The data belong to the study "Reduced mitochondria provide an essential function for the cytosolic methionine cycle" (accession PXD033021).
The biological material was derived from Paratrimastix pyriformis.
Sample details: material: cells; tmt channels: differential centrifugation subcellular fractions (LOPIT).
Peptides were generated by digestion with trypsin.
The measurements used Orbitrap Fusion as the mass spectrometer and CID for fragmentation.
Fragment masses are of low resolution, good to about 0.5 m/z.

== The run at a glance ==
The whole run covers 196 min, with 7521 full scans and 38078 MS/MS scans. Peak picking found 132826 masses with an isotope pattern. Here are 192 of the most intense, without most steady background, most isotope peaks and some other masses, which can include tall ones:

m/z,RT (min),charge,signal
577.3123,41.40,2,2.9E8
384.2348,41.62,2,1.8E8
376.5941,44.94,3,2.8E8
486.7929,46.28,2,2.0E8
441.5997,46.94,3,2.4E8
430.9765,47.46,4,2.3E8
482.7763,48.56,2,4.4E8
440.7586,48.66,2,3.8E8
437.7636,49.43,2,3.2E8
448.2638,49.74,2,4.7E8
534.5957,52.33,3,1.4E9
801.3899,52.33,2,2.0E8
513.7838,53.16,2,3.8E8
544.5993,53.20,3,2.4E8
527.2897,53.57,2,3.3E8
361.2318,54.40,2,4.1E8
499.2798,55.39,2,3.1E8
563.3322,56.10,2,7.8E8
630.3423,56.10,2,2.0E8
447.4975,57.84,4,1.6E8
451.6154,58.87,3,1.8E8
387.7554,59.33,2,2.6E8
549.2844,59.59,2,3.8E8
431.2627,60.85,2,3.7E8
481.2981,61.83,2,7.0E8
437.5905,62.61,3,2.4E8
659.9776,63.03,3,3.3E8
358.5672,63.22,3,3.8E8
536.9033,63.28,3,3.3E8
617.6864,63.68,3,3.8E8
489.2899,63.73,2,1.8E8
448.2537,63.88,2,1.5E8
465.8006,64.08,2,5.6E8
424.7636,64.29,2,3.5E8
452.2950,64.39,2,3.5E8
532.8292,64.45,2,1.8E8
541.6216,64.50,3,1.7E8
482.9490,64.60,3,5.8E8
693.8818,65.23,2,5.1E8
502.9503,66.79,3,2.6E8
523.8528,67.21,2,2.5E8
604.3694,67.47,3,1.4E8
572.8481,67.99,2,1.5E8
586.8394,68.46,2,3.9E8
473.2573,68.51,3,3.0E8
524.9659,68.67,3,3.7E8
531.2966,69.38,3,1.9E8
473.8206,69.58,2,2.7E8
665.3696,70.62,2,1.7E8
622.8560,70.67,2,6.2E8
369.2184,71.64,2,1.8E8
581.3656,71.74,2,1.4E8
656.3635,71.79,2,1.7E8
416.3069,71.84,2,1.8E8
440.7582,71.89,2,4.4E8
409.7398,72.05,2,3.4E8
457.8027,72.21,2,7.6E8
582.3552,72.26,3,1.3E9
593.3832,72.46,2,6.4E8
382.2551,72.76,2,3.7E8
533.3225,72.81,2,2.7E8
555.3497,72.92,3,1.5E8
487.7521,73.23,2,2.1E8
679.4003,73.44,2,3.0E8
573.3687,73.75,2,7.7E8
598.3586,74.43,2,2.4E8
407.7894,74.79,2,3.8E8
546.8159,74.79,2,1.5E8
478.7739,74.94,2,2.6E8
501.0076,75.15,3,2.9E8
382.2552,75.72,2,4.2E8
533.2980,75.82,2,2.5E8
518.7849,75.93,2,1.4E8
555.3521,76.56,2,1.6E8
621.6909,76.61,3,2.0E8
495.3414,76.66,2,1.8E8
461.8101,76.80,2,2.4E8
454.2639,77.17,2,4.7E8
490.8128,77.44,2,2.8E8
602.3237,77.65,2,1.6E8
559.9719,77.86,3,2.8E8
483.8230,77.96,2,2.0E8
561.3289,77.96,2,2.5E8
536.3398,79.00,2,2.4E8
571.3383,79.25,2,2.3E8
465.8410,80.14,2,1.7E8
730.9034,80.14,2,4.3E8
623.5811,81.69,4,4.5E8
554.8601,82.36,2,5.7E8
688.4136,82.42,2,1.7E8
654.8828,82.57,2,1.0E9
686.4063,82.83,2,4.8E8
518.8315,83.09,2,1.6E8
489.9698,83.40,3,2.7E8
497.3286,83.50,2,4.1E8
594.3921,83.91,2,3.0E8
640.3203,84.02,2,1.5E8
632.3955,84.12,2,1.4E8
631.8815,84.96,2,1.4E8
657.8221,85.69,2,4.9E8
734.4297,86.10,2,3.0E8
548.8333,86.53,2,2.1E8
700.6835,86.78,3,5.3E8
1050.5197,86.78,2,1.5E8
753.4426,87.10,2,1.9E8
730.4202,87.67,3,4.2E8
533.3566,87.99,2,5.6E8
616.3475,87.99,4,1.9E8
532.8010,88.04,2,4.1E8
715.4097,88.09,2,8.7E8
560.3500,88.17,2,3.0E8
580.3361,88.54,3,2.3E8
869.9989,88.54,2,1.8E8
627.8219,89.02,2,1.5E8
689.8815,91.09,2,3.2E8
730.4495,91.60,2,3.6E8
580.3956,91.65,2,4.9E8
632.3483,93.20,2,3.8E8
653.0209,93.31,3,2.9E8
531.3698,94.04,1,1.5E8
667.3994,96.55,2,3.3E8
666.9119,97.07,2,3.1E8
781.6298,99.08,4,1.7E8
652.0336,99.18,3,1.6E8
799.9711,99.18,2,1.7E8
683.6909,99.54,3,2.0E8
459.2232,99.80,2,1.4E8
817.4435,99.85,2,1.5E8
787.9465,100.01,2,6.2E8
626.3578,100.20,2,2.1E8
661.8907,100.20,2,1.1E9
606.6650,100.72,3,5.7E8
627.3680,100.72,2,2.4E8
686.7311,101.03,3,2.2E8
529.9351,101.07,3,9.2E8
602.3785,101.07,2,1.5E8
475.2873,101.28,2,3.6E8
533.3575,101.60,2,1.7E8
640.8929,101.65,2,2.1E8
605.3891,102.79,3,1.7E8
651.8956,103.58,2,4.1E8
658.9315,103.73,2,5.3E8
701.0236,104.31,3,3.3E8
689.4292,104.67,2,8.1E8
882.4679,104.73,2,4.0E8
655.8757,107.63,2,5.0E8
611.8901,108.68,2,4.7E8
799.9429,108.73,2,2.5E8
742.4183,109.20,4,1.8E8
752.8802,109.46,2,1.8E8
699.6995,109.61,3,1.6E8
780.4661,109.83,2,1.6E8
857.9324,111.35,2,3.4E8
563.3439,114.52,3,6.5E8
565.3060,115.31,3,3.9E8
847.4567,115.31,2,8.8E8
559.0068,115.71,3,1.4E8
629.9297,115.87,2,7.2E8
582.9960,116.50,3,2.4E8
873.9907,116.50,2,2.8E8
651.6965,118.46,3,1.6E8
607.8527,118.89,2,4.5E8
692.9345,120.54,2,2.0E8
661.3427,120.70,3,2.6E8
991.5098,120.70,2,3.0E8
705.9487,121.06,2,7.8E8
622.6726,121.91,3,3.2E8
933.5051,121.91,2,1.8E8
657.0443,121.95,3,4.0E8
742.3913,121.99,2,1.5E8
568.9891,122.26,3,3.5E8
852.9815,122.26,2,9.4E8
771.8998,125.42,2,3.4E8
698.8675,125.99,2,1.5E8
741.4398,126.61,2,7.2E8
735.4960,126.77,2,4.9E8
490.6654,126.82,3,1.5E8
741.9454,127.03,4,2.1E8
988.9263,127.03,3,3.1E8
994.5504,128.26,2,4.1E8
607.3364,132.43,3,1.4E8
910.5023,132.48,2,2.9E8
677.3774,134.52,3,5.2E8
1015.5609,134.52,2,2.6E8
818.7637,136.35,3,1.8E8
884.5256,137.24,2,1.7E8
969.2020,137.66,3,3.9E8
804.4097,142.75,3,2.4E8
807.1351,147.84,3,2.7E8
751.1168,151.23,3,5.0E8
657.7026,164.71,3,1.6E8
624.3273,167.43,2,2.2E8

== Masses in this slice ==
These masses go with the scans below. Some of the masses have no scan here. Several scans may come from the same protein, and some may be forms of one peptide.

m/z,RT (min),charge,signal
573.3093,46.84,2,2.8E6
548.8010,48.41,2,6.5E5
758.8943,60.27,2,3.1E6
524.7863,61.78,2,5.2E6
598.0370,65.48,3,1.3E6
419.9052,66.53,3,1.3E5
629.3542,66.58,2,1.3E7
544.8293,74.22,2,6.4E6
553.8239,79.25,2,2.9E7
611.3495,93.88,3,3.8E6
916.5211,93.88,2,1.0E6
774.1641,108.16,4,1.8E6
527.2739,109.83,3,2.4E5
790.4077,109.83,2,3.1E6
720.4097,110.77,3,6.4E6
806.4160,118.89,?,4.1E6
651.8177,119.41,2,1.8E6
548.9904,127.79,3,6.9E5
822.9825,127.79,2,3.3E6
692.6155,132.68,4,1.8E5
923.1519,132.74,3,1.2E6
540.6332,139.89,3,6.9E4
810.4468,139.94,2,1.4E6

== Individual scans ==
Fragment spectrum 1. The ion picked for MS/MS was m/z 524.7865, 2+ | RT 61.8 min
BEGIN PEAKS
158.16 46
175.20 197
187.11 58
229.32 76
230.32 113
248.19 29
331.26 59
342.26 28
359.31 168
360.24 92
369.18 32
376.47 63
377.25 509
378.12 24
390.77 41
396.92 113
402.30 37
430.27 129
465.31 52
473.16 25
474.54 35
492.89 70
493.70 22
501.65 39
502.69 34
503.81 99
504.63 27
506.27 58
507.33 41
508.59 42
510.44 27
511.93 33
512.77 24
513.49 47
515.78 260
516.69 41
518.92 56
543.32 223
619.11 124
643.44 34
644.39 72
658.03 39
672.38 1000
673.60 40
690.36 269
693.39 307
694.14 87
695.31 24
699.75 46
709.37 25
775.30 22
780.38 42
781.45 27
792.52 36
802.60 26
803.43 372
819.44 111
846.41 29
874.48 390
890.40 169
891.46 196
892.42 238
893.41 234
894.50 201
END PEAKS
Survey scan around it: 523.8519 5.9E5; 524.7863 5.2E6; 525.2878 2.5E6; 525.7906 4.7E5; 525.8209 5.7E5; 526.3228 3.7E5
Likeliest peptide: [TMT6plex]-EALEMAR
P(correct): 99%
Interpreted peaks: 158.16 is y1-NH3, 175.20 is y1, 331.26 is a1, 359.31 is b1, 377.25 is y3, 378.12 is y3 M+1, 402.30 is a2, 430.27 is b2, 506.27 is y4, 515.78 is precursor-H2O^2, 543.32 is b3, 644.39 is a4, 672.38 is b4, 690.36 is y6, 803.43 is b5, 874.48 is b6

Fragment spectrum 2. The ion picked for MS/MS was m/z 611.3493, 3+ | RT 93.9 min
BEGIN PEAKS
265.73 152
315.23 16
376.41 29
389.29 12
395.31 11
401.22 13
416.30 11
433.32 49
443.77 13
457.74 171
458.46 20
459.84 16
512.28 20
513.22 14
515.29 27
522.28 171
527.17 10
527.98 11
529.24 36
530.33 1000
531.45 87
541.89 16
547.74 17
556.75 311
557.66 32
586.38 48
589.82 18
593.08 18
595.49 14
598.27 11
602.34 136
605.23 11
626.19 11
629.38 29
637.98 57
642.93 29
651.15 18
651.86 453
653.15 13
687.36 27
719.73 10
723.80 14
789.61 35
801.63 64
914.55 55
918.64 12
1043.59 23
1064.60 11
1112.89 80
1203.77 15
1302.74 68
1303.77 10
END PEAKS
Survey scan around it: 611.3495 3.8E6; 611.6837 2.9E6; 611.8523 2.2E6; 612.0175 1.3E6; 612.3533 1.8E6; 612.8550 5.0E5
Likeliest peptide: [TMT6plex]-SVVATGGIEC[Carbamidomethyl]VPGK[TMT6plex]
P(correct): 99%
Interpreted peaks: 265.73 is y3^2, 376.41 is y1, 433.32 is y2, 457.74 is b8^2, 512.28 is y3-H2O, 515.29 is b3, 522.28 is b9^2, 530.33 is y3, 531.45 is y3 M+1, 586.38 is b4, 602.34 is b10^2, 629.38 is y4, 642.93 is b11-H2O^2, 651.86 is b11^2, 687.36 is b5, 789.61 is y5, 801.63 is b7, 914.55 is b8, 1043.59 is b9, 1302.74 is b11, 1303.77 is b11 M+1

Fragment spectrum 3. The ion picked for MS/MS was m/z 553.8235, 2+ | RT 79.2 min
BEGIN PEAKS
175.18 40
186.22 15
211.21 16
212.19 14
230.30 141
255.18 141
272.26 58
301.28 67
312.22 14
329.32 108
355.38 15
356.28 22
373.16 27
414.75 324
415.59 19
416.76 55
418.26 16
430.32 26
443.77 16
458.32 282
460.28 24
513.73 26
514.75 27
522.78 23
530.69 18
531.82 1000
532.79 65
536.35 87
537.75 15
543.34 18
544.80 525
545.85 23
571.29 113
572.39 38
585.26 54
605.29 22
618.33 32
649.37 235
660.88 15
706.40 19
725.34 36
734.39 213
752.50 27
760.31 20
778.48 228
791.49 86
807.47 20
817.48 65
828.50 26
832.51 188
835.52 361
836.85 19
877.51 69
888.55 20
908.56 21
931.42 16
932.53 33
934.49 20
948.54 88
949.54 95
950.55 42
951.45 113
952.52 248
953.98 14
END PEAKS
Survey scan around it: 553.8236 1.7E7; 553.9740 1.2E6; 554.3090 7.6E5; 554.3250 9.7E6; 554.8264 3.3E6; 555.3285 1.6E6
Likeliest peptide: [TMT6plex]-VELYTPR
P(correct): 99%
Interpreted peaks: 175.18 is y1, 255.18 is y2-NH3, 272.26 is y2, 301.28 is a1, 329.32 is b1, 356.28 is y3-NH3, 373.16 is y3, 430.32 is a2, 458.32 is b2, 536.35 is y4, 544.80 is precursor-H2O^2, 571.29 is b3, 572.39 is b3 M+1, 649.37 is y5, 734.39 is b4, 778.48 is y6, 817.48 is b5-H2O, 835.52 is b5, 932.53 is b6

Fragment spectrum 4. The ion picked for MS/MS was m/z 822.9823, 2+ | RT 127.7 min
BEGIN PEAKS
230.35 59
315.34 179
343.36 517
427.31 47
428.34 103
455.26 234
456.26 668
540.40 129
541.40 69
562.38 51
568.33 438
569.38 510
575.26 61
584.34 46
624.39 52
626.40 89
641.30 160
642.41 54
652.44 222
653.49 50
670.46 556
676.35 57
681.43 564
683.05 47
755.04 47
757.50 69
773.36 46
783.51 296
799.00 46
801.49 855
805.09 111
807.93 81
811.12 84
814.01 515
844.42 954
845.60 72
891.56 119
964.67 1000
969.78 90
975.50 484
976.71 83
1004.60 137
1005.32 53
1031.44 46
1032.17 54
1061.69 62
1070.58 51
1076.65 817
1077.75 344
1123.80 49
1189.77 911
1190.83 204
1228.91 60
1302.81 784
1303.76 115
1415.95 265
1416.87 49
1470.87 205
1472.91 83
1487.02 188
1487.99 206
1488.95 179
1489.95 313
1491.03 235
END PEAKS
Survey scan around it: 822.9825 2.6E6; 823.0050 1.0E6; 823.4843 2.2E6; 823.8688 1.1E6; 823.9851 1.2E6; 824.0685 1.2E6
Likeliest peptide: [TMT6plex]-LILTMPATASLER
P(correct): 99%
Interpreted peaks: 315.34 is a1, 343.36 is b1, 428.34 is a2, 456.26 is b2, 569.38 is b3, 575.26 is y5, 652.44 is b4-H2O, 653.49 is b4-H2O M+1, 670.46 is b4, 676.35 is y6, 773.36 is a5, 783.51 is b5-H2O, 801.49 is b5, 814.01 is precursor-H2O^2, 844.42 is y8, 845.60 is y8 M+1, 969.78 is b7, 975.50 is y9, 1070.58 is b8, 1076.65 is y10, 1077.75 is y10 M+1, 1123.80 is b9-H2O, 1189.77 is y11, 1190.83 is y11 M+1, 1228.91 is b10, 1302.81 is y12, 1303.76 is y12 M+1, 1470.87 is b12

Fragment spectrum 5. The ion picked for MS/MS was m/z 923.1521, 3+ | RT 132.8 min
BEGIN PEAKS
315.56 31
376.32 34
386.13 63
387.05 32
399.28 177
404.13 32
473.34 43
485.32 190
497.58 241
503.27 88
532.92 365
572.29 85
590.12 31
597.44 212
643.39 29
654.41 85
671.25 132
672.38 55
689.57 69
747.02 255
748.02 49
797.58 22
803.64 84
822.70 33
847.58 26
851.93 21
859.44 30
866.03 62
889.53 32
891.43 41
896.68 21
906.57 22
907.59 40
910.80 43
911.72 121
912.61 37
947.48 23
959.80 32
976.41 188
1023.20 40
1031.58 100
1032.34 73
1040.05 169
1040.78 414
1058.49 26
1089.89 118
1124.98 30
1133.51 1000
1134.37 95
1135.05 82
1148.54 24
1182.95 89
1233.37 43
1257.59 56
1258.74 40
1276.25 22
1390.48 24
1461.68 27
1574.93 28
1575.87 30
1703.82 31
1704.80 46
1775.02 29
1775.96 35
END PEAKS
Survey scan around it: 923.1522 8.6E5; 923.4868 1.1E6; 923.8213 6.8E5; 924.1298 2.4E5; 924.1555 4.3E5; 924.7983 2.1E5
Likeliest peptide: [Acetyl]-METVSVQEESLDALEAPVPARPK[TMT6plex]
P(correct): 99%
Interpreted peaks: 376.32 is y1, 386.13 is b3-H2O, 399.28 is y5^2, 404.13 is b3, 473.34 is y2, 485.32 is b4-H2O, 497.58 is y7^2, 503.27 is b4, 532.92 is y8^2, 572.29 is b5-H2O, 590.12 is b5, 597.44 is y9^2, 671.25 is b6-H2O, 672.38 is b6-H2O M+1, 689.57 is y11^2, 747.02 is y12^2, 797.58 is y5, 803.64 is y13^2, 822.70 is y21^3, 896.68 is y6, 911.72 is y15^2, 976.41 is y16^2, 1040.05 is y17^2, 1058.49 is b9-NH3, 1089.89 is y18^2, 1133.51 is y19^2, 1182.95 is y20^2, 1233.37 is y21^2, 1257.59 is b11-H2O, 1258.74 is b11-H2O M+1, 1390.48 is b12, 1461.68 is b13, 1703.82 is b15

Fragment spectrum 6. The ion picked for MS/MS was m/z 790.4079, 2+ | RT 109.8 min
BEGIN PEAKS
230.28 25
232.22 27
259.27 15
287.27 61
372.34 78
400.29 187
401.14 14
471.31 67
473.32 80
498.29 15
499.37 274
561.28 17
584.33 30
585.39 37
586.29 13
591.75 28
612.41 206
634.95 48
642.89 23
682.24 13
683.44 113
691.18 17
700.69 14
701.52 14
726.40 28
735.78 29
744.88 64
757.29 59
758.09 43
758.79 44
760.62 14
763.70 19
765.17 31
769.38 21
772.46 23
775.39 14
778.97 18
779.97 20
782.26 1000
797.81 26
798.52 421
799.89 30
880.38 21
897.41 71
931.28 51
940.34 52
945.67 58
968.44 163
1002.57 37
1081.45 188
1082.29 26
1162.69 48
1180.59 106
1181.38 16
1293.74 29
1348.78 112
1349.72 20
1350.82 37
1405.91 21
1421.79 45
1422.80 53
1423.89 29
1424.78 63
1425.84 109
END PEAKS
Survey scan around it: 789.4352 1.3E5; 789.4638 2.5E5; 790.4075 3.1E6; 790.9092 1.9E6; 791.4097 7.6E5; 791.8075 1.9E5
Likeliest peptide: [TMT6plex]-GLVIADFGC[Carbamidomethyl]GEGR
P(correct): 99%
Interpreted peaks: 232.22 is y2, 259.27 is a1, 287.27 is b1, 372.34 is a2, 400.29 is b2, 471.31 is a3, 499.37 is b3, 612.41 is b4, 683.44 is b5, 782.26 is y7, 798.52 is b6, 880.38 is y8-NH3, 897.41 is y8, 945.67 is b7, 968.44 is y9, 1002.57 is b8, 1081.45 is y10, 1082.29 is y10 M+1, 1162.69 is b9, 1180.59 is y11, 1293.74 is y12, 1348.78 is b11, 1349.72 is b11 M+1

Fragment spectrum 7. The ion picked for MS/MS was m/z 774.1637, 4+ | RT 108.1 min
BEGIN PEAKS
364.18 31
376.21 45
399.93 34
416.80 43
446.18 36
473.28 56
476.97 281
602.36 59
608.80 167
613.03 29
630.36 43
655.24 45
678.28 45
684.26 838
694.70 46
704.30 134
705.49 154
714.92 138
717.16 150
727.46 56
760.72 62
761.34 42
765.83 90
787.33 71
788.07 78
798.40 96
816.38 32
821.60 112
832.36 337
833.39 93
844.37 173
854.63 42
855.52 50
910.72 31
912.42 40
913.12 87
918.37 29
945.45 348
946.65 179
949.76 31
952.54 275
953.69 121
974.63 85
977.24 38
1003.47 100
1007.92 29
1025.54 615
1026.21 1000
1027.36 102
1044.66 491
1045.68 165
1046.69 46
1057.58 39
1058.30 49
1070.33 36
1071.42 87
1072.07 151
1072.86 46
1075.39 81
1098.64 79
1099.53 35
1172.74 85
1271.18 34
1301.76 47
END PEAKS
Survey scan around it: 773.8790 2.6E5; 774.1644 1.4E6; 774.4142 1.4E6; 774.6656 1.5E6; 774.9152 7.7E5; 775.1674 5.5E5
Likeliest peptide: [TMT6plex]-TDEEAGLVPEHIWIQGHPGPVTVQVR
P(correct): 99%
Interpreted peaks: 446.18 is b2, 476.97 is y9^2, 602.36 is y5, 608.80 is y16^3, 684.26 is y18^3, 704.30 is b4, 714.92 is b17^3, 717.16 is y19^3, 787.33 is y14^2, 798.40 is y7, 832.36 is b6, 833.39 is b6 M+1, 844.37 is y15^2, 855.52 is y8, 912.42 is y16^2, 945.45 is b7, 946.65 is b7 M+1, 952.54 is y9, 953.69 is y9 M+1, 974.63 is b15^2, 977.24 is y17^2, 1003.47 is b16^2, 1025.54 is y18^2, 1044.66 is b8, 1045.68 is b8 M+1, 1071.42 is b17^2, 1075.39 is y19^2

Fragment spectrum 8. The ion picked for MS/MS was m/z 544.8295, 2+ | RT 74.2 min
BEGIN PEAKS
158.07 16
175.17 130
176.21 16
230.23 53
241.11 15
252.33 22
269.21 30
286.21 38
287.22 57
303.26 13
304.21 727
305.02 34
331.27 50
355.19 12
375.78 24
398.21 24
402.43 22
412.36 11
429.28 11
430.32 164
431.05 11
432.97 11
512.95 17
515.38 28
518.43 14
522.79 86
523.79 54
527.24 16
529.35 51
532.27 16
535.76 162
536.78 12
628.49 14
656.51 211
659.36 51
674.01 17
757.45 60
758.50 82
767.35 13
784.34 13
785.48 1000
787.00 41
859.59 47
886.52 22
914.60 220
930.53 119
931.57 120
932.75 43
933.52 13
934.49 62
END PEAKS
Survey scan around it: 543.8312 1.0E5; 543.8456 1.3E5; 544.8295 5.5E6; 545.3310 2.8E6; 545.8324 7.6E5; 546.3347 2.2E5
Likeliest peptide: [TMT6plex]-TVLLEER
P(correct): 80%
Close rivals: another sequence or form, probability 20%
Interpreted peaks: 175.17 is y1, 286.21 is y2-H2O, 287.22 is y2-NH3, 304.21 is y2, 331.27 is b1, 402.43 is a2, 430.32 is b2, 515.38 is a3, 529.35 is y4-NH3, 535.76 is precursor-H2O^2, 656.51 is b4, 659.36 is y5, 757.45 is a5, 758.50 is y6, 785.48 is b5, 886.52 is a6, 914.60 is b6

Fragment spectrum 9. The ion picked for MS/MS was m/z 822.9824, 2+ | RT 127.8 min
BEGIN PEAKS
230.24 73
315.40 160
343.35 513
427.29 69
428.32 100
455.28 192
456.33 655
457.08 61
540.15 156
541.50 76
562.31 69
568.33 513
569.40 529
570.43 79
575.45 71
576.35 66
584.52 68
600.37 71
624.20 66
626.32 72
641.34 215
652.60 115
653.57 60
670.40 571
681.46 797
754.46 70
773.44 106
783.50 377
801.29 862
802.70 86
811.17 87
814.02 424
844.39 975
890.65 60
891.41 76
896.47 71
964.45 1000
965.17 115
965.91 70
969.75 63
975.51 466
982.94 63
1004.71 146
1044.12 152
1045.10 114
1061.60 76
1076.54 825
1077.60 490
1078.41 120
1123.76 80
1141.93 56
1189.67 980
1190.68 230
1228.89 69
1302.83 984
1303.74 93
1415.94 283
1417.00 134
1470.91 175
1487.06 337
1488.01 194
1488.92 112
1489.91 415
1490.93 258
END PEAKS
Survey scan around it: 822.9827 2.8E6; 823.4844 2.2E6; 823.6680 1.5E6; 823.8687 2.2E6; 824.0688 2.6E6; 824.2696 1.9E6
The same precursor as scan 4 and at about the same time. The peaks in common include scan 4's b10, b12, y5, y8, y9, y10, y11 and y12.
Likeliest peptide: [TMT6plex]-LILTMPATASLER
P(correct): 99%
Interpreted peaks: 315.40 is a1, 343.35 is b1, 428.32 is a2, 456.33 is b2, 541.50 is a3, 569.40 is b3, 570.43 is b3 M+1, 575.45 is y5, 652.60 is b4-H2O, 653.57 is b4-H2O M+1, 670.40 is b4, 773.44 is a5, 783.50 is b5-H2O, 801.29 is b5, 814.02 is precursor-H2O^2, 844.39 is y8, 969.75 is b7, 975.51 is y9, 1076.54 is y10, 1077.60 is y10 M+1, 1123.76 is b9-H2O, 1141.93 is b9, 1189.67 is y11, 1190.68 is y11 M+1, 1228.89 is b10, 1302.83 is y12, 1303.74 is y12 M+1, 1470.91 is b12

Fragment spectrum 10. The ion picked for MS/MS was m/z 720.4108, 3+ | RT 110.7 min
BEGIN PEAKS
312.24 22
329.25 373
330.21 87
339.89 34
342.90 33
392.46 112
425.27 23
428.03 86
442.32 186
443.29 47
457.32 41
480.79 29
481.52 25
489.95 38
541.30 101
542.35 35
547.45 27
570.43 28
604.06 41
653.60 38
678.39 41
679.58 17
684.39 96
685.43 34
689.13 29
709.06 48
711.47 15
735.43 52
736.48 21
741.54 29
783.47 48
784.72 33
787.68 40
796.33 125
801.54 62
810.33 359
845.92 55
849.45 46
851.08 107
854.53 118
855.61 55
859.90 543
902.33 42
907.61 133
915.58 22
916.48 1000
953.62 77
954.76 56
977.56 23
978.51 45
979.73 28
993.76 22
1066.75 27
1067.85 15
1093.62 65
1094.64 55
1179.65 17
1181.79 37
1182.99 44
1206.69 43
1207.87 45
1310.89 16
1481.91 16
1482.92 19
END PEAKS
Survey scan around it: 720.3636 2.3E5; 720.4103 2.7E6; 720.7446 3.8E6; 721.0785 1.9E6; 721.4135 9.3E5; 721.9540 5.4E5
Likeliest peptide: [TMT6plex]-VQINVAVLDENGHVIPGR
P(correct): 99%
Interpreted peaks: 312.24 is y3-NH3, 329.25 is b1 or y3, 339.89 is y6^2, 392.46 is b5^2, 428.03 is b6^2, 442.32 is y4, 443.29 is y4 M+1, 457.32 is b2, 480.79 is y9-H2O^2, 489.95 is y9^2, 541.30 is y5, 547.45 is y10^2, 570.43 is b3, 604.06 is y11^2, 653.60 is y12^2, 678.39 is y6, 679.58 is y6 M+1, 684.39 is b4, 685.43 is b4 M+1, 735.43 is y7, 736.48 is y7 M+1, 741.54 is b12^2, 783.47 is b5, 810.33 is b13^2, 849.45 is y8, 854.53 is b6, 855.61 is b6 M+1, 859.90 is b14^2, 916.48 is y17^2 or b15^2, 953.62 is b7, 954.76 is b7 M+1, 978.51 is y9, 1066.75 is b8, 1067.85 is b8 M+1, 1093.62 is y10, 1094.64 is y10 M+1, 1181.79 is b9, 1206.69 is y11, 1310.89 is b10, 1481.91 is b12

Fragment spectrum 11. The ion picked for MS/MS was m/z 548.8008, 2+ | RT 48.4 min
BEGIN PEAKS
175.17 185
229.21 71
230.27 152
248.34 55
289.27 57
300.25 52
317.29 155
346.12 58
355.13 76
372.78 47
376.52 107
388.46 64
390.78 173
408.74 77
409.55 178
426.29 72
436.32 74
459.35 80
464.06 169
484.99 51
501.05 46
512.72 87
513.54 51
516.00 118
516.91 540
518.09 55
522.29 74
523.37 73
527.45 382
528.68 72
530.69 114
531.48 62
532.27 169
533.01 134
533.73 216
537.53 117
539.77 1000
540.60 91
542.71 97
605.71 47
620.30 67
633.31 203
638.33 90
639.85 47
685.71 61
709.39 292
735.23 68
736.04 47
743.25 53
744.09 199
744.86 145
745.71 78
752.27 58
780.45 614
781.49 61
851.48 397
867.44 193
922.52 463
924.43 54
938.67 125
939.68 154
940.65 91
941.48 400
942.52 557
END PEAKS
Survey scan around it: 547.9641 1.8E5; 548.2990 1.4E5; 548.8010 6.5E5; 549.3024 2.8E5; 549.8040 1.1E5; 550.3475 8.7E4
Likeliest peptide: [TMT6plex]-SFSSAAAAR
P(correct): 99%
Interpreted peaks: 175.17 is y1, 229.21 is y2-NH3, 230.27 is y5^2, 289.27 is a1, 300.25 is y3-NH3, 317.29 is b1 or y3, 390.78 is y8^2, 436.32 is a2, 459.35 is y5, 539.77 is precursor-H2O^2, 620.30 is b4-H2O, 633.31 is y7, 638.33 is b4, 709.39 is b5, 780.45 is y8, 781.49 is y8 M+1, 851.48 is b7, 922.52 is b8

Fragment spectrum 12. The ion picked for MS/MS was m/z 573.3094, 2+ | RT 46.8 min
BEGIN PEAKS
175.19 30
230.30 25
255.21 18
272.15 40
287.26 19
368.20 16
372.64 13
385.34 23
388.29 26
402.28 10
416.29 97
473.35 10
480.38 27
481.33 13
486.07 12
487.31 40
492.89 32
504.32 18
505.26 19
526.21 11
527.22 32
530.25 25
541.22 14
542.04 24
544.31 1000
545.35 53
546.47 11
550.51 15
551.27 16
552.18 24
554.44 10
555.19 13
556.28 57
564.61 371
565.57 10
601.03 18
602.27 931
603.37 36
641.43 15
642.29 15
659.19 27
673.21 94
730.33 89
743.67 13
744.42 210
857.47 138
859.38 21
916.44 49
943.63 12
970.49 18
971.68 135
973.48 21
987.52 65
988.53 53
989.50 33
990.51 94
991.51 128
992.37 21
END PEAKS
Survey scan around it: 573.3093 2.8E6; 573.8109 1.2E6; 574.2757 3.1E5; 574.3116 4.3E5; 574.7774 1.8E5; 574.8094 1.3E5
Likeliest peptide: [TMT6plex]-GEADAALNR
P(correct): 99%
Interpreted peaks: 175.19 is y1, 272.15 is y2-NH3, 385.34 is y3-NH3, 388.29 is a2, 402.28 is y3, 416.29 is b2, 487.31 is b3, 527.22 is y5-NH3, 544.31 is y5, 545.35 is y5 M+1, 564.61 is precursor-H2O^2, 602.27 is b4, 603.37 is b4 M+1, 673.21 is b5, 730.33 is y7, 744.42 is b6, 857.47 is b7, 859.38 is y8, 971.68 is b8

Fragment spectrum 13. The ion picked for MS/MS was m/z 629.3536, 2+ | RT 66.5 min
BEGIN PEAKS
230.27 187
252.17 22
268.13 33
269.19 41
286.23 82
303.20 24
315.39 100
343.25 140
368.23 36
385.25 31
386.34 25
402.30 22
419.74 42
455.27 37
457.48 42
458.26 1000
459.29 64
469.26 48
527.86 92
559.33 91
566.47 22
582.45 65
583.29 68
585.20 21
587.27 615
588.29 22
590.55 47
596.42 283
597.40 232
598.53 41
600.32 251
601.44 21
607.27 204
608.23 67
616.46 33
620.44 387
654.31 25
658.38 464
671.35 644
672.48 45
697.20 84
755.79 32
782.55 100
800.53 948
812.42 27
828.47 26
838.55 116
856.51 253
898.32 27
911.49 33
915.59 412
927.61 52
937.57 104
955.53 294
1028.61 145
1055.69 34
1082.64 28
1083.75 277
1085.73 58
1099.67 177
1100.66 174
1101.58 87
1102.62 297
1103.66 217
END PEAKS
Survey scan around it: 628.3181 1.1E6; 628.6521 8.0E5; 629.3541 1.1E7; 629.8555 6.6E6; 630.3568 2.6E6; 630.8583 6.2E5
Likeliest peptide: [TMT6plex]-LDEAPTVQR
P(correct): 99%
Interpreted peaks: 252.17 is y4^2, 286.23 is y2-NH3, 303.20 is y2, 315.39 is a1, 343.25 is b1, 385.25 is y3-NH3, 402.30 is y3, 458.26 is b2, 459.29 is b2 M+1, 559.33 is a3, 583.29 is y5-NH3, 587.27 is b3, 588.29 is b3 M+1, 600.32 is y5, 601.44 is y5 M+1, 620.44 is precursor-H2O^2, 654.31 is y6-NH3, 658.38 is b4, 671.35 is y6, 672.48 is y6 M+1, 800.53 is y7, 828.47 is a6, 838.55 is b6-H2O, 856.51 is b6, 915.59 is y8, 927.61 is a7, 937.57 is b7-H2O, 955.53 is b7, 1055.69 is a8

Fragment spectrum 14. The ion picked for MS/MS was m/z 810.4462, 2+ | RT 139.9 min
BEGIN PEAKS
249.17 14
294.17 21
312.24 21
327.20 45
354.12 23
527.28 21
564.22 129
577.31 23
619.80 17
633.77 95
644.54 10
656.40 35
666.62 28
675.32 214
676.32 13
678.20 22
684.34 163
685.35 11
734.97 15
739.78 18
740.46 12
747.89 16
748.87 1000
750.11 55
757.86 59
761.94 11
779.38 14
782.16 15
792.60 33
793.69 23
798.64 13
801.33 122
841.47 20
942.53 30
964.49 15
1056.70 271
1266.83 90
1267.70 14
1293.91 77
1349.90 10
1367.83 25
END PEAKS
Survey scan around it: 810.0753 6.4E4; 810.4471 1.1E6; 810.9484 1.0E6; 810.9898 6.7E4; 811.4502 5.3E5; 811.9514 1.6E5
Likeliest peptide: [TMT6plex]-LALEGQTNPITFS
P(correct): 99%
Interpreted peaks: 354.12 is y3, 527.28 is b3, 564.22 is y5, 656.40 is b4, 678.20 is y6, 801.33 is precursor-H2O^2, 841.47 is b6, 942.53 is b7, 1056.70 is b8, 1266.83 is b10, 1267.70 is b10 M+1, 1367.83 is b11

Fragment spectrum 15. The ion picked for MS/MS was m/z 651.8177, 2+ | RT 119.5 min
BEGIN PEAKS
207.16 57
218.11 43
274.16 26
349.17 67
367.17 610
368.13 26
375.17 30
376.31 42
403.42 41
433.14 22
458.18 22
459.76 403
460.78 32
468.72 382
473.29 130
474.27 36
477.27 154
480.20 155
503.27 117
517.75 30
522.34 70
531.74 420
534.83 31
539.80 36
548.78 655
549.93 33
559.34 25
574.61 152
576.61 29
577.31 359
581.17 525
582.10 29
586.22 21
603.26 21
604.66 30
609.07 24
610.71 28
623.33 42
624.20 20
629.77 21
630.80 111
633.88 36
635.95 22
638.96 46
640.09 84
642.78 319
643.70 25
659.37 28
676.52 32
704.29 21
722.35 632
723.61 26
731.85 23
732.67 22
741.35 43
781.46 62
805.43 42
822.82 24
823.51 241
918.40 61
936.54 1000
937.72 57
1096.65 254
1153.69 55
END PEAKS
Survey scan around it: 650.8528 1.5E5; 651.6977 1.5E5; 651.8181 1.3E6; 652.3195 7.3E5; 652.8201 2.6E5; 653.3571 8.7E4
Likeliest peptide: [TMT6plex]-YETVTLC[Carbamidomethyl]GM
P(correct): 99%
Interpreted peaks: 207.16 is y2, 349.17 is y3-H2O, 367.17 is y3, 368.13 is y3 M+1, 480.20 is y4, 522.34 is b2, 581.17 is y5, 582.10 is y5 M+1, 623.33 is b3, 624.20 is b3 M+1, 642.78 is precursor-H2O^2, 722.35 is b4, 781.46 is y7, 805.43 is b5-H2O, 823.51 is b5, 936.54 is b6, 937.72 is b6 M+1, 1096.65 is b7, 1153.69 is b8

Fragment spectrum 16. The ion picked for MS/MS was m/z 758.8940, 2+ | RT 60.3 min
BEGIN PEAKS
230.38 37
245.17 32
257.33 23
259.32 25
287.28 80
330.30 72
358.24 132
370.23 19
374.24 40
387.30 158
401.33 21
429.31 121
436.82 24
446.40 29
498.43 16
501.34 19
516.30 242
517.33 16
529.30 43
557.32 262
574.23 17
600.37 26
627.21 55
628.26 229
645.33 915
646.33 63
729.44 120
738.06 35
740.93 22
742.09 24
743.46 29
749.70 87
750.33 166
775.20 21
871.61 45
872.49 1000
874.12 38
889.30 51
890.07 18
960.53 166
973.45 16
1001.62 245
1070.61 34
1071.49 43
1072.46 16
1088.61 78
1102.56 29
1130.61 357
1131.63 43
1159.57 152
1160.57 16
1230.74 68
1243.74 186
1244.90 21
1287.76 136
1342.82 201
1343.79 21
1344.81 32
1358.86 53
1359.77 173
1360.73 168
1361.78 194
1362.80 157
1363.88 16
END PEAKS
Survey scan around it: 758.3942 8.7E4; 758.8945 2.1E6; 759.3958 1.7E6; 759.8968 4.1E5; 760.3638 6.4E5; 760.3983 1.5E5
Likeliest peptide: [TMT6plex]-GAAQAEDEEIVR
P(correct): 99%
Interpreted peaks: 257.33 is y2-NH3, 259.32 is a1, 287.28 is b1, 330.30 is a2, 358.24 is b2, 387.30 is y3, 401.33 is a3, 429.31 is b3, 516.30 is y4, 517.33 is y4 M+1, 529.30 is a4, 557.32 is b4, 600.37 is a5, 628.26 is b5, 645.33 is y5, 646.33 is y5 M+1, 729.44 is a6, 743.46 is y6-NH3, 749.70 is precursor-H2O^2, 871.61 is y7-H2O, 872.49 is b7, 960.53 is y8, 1001.62 is b8, 1070.61 is y9-H2O, 1071.49 is y9-NH3, 1072.46 is y9-NH3 M+1, 1088.61 is y9, 1102.56 is a9, 1130.61 is b9, 1131.63 is b9 M+1, 1159.57 is y10, 1160.57 is y10 M+1, 1230.74 is y11, 1243.74 is b10, 1244.90 is b10 M+1, 1342.82 is b11, 1343.79 is b11 M+1

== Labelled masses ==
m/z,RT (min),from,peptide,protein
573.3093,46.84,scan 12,[TMT6plex]-GEADAALNR,40S ribosomal protein S21 (A0ABQ8UJA5)
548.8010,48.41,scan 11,[TMT6plex]-SFSSAAAAR,Uncharacterized protein (A0ABQ8UET5)
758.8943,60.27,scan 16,[TMT6plex]-GAAQAEDEEIVR,Splicing factor 3A subunit 1 (A0ABQ8UUG1)
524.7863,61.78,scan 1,[TMT6plex]-EALEMAR,Cysteine synthase (A0ABQ8UGJ7)
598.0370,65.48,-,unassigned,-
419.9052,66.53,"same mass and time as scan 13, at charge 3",[TMT6plex]-LDEAPTVQR,NTF2-related export protein (A0ABQ8UG37)
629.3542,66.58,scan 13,[TMT6plex]-LDEAPTVQR,NTF2-related export protein (A0ABQ8UG37)
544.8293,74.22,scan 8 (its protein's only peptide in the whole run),[TMT6plex]-TVLLEER (uncertain),"Signal recognition particle receptor subunit alpha (A0ABQ8UU29), if the peptide is right (rests on one peptide)"
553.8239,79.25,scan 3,[TMT6plex]-VELYTPR,40S ribosomal protein S21 (A0ABQ8UJA5)
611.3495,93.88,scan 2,[TMT6plex]-SVVATGGIEC[Carbamidomethyl]VPGK[TMT6plex],Cysteine synthase (A0ABQ8UGJ7)
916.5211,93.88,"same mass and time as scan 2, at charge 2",[TMT6plex]-SVVATGGIEC[Carbamidomethyl]VPGK[TMT6plex],Cysteine synthase (A0ABQ8UGJ7)
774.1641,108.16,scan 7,[TMT6plex]-TDEEAGLVPEHIWIQGHPGPVTVQVR,Splicing factor 3A subunit 1 (A0ABQ8UUG1)
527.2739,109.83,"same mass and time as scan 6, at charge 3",[TMT6plex]-GLVIADFGC[Carbamidomethyl]GEGR,Ribosomal RNA-processing protein 8 (A0ABQ8UG42)
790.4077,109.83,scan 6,[TMT6plex]-GLVIADFGC[Carbamidomethyl]GEGR,Ribosomal RNA-processing protein 8 (A0ABQ8UG42)
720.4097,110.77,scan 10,[TMT6plex]-VQINVAVLDENGHVIPGR,40S ribosomal protein S21 (A0ABQ8UJA5)
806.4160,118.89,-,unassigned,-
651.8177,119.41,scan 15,[TMT6plex]-YETVTLC[Carbamidomethyl]GM,40S ribosomal protein S21 (A0ABQ8UJA5)
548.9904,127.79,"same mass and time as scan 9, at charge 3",[TMT6plex]-LILTMPATASLER,Cysteine synthase (A0ABQ8UGJ7)
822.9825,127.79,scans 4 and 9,[TMT6plex]-LILTMPATASLER,Cysteine synthase (A0ABQ8UGJ7)
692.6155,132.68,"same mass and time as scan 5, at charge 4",[Acetyl]-METVSVQEESLDALEAPVPARPK[TMT6plex],Ribosomal RNA-processing protein 8 (A0ABQ8UG42)
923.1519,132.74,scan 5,[Acetyl]-METVSVQEESLDALEAPVPARPK[TMT6plex],Ribosomal RNA-processing protein 8 (A0ABQ8UG42)
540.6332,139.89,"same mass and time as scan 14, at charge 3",[TMT6plex]-LALEGQTNPITFS,NTF2-related export protein (A0ABQ8UG37)
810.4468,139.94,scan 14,[TMT6plex]-LALEGQTNPITFS,NTF2-related export protein (A0ABQ8UG37)

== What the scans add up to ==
- Scans 1, 2, 4 and 9: 3 peptides of Cysteine synthase (PAPYR_5938, A0ABQ8UGJ7). These scans cover residues 179-191 and 324-344 of its 444 residues.
- Scans 3, 10, 12 and 15: 4 peptides of 40S ribosomal protein S21 (PAPYR_6997, A0ABQ8UJA5). These scans cover residues 6-12, 29-55 and 60-68 of its 81 residues.
- Scans 5 and 6: 2 peptides of Ribosomal RNA-processing protein 8 (PAPYR_6033, A0ABQ8UG42). These scans cover residues 1-23 and 168-180 of its 331 residues.
- Scans 7 and 16: 2 peptides of Splicing factor 3A subunit 1 (PAPYR_782, A0ABQ8UUG1). These scans cover residues 318-329 and 423-448 of its 537 residues.
- Scans 13 and 14: 2 peptides of NTF2-related export protein (PAPYR_9202, A0ABQ8UG37). These scans cover residues 69-77 and 101-113 of its 137 residues.